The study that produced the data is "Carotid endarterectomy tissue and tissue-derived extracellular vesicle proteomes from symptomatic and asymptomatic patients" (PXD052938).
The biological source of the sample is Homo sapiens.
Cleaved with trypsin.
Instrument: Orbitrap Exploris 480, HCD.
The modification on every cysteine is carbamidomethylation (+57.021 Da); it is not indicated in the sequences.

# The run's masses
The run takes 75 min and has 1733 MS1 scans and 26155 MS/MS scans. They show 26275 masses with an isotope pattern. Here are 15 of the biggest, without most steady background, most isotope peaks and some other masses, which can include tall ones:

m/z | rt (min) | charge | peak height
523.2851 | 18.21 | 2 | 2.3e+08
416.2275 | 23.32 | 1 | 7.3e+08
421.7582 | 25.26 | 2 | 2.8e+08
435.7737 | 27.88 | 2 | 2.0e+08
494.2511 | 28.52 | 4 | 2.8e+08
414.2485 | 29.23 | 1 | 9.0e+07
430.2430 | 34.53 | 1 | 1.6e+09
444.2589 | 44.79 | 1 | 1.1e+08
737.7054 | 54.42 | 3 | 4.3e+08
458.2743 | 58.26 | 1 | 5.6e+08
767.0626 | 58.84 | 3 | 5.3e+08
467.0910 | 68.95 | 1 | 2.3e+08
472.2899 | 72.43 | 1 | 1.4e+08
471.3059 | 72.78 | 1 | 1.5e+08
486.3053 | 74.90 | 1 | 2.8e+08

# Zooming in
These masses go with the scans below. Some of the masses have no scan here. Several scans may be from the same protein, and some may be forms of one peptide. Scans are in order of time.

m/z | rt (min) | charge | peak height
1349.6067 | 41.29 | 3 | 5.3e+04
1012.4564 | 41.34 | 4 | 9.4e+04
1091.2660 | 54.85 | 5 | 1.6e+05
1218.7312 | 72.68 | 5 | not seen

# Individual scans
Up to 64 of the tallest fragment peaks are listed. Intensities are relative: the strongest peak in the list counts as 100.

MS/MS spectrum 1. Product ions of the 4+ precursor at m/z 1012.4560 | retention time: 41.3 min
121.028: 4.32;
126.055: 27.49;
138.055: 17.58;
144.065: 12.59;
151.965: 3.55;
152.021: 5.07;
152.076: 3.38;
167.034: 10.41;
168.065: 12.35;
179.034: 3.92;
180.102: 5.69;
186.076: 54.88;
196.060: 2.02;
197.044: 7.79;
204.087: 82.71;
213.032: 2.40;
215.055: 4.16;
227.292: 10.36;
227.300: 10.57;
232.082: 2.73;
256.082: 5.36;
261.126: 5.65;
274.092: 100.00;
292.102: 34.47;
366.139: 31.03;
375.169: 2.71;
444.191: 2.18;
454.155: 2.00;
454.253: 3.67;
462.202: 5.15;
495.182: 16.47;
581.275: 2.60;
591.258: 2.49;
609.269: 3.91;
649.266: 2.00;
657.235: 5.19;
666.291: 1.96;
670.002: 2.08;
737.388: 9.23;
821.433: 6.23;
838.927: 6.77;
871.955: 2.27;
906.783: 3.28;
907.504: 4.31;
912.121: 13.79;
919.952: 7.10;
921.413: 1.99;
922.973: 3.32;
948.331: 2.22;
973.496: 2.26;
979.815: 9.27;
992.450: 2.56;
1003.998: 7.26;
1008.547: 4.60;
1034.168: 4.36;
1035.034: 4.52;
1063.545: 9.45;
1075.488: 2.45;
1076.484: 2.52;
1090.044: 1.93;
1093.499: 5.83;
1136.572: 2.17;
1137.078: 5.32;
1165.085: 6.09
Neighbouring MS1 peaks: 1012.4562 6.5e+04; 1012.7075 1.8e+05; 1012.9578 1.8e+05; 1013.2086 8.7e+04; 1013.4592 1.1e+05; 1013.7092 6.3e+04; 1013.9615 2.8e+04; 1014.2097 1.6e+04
Candidate: IM[Oxidation]NSFGPSAATPAPPGVDTPPPSRPEK and O-linked sugar of composition HexNAc2Hex2NeuAc2 (+1312.455 Da), position not fixed by the fragments
Certainty: 0.90
Other possibilities: none
Source protein: Collagen alpha-3(VI) chain (COL6A3, P12111)
Fragment matches: 907.504 y8, 454.253 y8++, 1008.547 y9, 737.388 y14++, 821.433 y16++, 871.955 y17++, 1035.034 y21++, 1063.545 y22++, 1137.078 y23++, 261.126 b2, 375.169 b3, 462.202 b4, 609.269 b5, 666.291 b6, 921.413 b9, 992.450 b10, 1093.499 b11, 444.191 b4-H2O, 591.258 b5-H2O, 649.266 b6-NH3, 1075.488 b11-H2O, 581.275 a5, 138.055 ox HexNAc fragment, 144.065 ox HexNAc fragment, 168.065 ox HexNAc-2H2O, 186.076 ox HexNAc-H2O, 204.087 ox HexNAc, 274.092 ox NeuAc-H2O, 292.102 ox NeuAc, 366.139 ox HexHexNAc, 657.235 ox HexHexNAcNeuAc, 912.121 Y0+++, 979.815 Y1+++, 1076.484 b11-H2O M+1

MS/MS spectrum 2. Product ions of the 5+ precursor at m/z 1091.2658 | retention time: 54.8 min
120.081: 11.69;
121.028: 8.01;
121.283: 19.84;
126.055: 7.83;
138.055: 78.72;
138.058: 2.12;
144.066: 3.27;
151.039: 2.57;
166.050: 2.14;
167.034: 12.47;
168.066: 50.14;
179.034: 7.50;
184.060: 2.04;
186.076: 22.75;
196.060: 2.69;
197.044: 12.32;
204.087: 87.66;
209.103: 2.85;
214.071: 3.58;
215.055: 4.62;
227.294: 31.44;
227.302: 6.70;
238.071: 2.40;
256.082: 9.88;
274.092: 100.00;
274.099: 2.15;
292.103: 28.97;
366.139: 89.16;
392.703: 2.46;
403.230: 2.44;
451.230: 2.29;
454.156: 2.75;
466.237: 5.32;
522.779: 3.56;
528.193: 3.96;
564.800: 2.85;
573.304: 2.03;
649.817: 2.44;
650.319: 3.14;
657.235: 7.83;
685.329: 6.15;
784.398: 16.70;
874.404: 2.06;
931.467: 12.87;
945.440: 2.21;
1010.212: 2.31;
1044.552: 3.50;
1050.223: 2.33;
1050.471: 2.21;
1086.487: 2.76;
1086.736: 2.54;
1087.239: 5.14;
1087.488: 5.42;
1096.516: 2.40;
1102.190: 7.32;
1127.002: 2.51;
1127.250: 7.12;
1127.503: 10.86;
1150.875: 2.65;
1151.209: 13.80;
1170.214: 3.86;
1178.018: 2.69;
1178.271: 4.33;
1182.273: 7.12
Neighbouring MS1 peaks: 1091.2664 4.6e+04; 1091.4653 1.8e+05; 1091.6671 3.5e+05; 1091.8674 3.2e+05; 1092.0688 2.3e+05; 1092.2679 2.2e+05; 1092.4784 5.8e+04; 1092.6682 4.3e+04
Candidate: unassigned

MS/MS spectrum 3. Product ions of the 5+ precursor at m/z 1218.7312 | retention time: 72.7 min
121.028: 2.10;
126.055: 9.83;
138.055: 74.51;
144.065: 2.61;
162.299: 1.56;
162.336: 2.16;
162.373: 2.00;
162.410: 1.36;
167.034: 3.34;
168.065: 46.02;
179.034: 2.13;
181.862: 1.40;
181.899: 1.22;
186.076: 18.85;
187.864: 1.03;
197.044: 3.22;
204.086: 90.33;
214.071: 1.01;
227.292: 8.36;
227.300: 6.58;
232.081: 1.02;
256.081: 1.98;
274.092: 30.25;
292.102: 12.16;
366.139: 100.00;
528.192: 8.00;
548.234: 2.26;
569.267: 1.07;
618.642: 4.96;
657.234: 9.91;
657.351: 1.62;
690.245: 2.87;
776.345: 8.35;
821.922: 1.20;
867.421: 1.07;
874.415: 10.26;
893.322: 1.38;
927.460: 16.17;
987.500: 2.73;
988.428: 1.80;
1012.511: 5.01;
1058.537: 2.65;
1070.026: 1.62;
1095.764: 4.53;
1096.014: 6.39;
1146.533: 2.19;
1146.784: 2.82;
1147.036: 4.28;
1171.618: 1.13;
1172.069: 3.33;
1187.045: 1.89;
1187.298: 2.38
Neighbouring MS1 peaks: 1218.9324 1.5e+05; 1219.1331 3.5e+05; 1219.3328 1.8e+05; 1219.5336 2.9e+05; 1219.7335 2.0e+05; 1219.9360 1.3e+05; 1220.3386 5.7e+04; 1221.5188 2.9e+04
Candidate: no peptide assigned

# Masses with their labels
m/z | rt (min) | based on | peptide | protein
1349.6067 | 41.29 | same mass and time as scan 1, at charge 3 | IM[Oxidation]NSFGPSAATPAPPGVDTPPPSRPEK, carrying O-linked sugar of composition HexNAc2Hex2NeuAc2 (+1312.455 Da) at an undetermined site | COL6A3
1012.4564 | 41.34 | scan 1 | IM[Oxidation]NSFGPSAATPAPPGVDTPPPSRPEK and O-linked sugar of composition HexNAc2Hex2NeuAc2 (+1312.455 Da), position not fixed by the fragments | COL6A3
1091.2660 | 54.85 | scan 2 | unlabelled | -
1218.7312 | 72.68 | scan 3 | unlabelled | -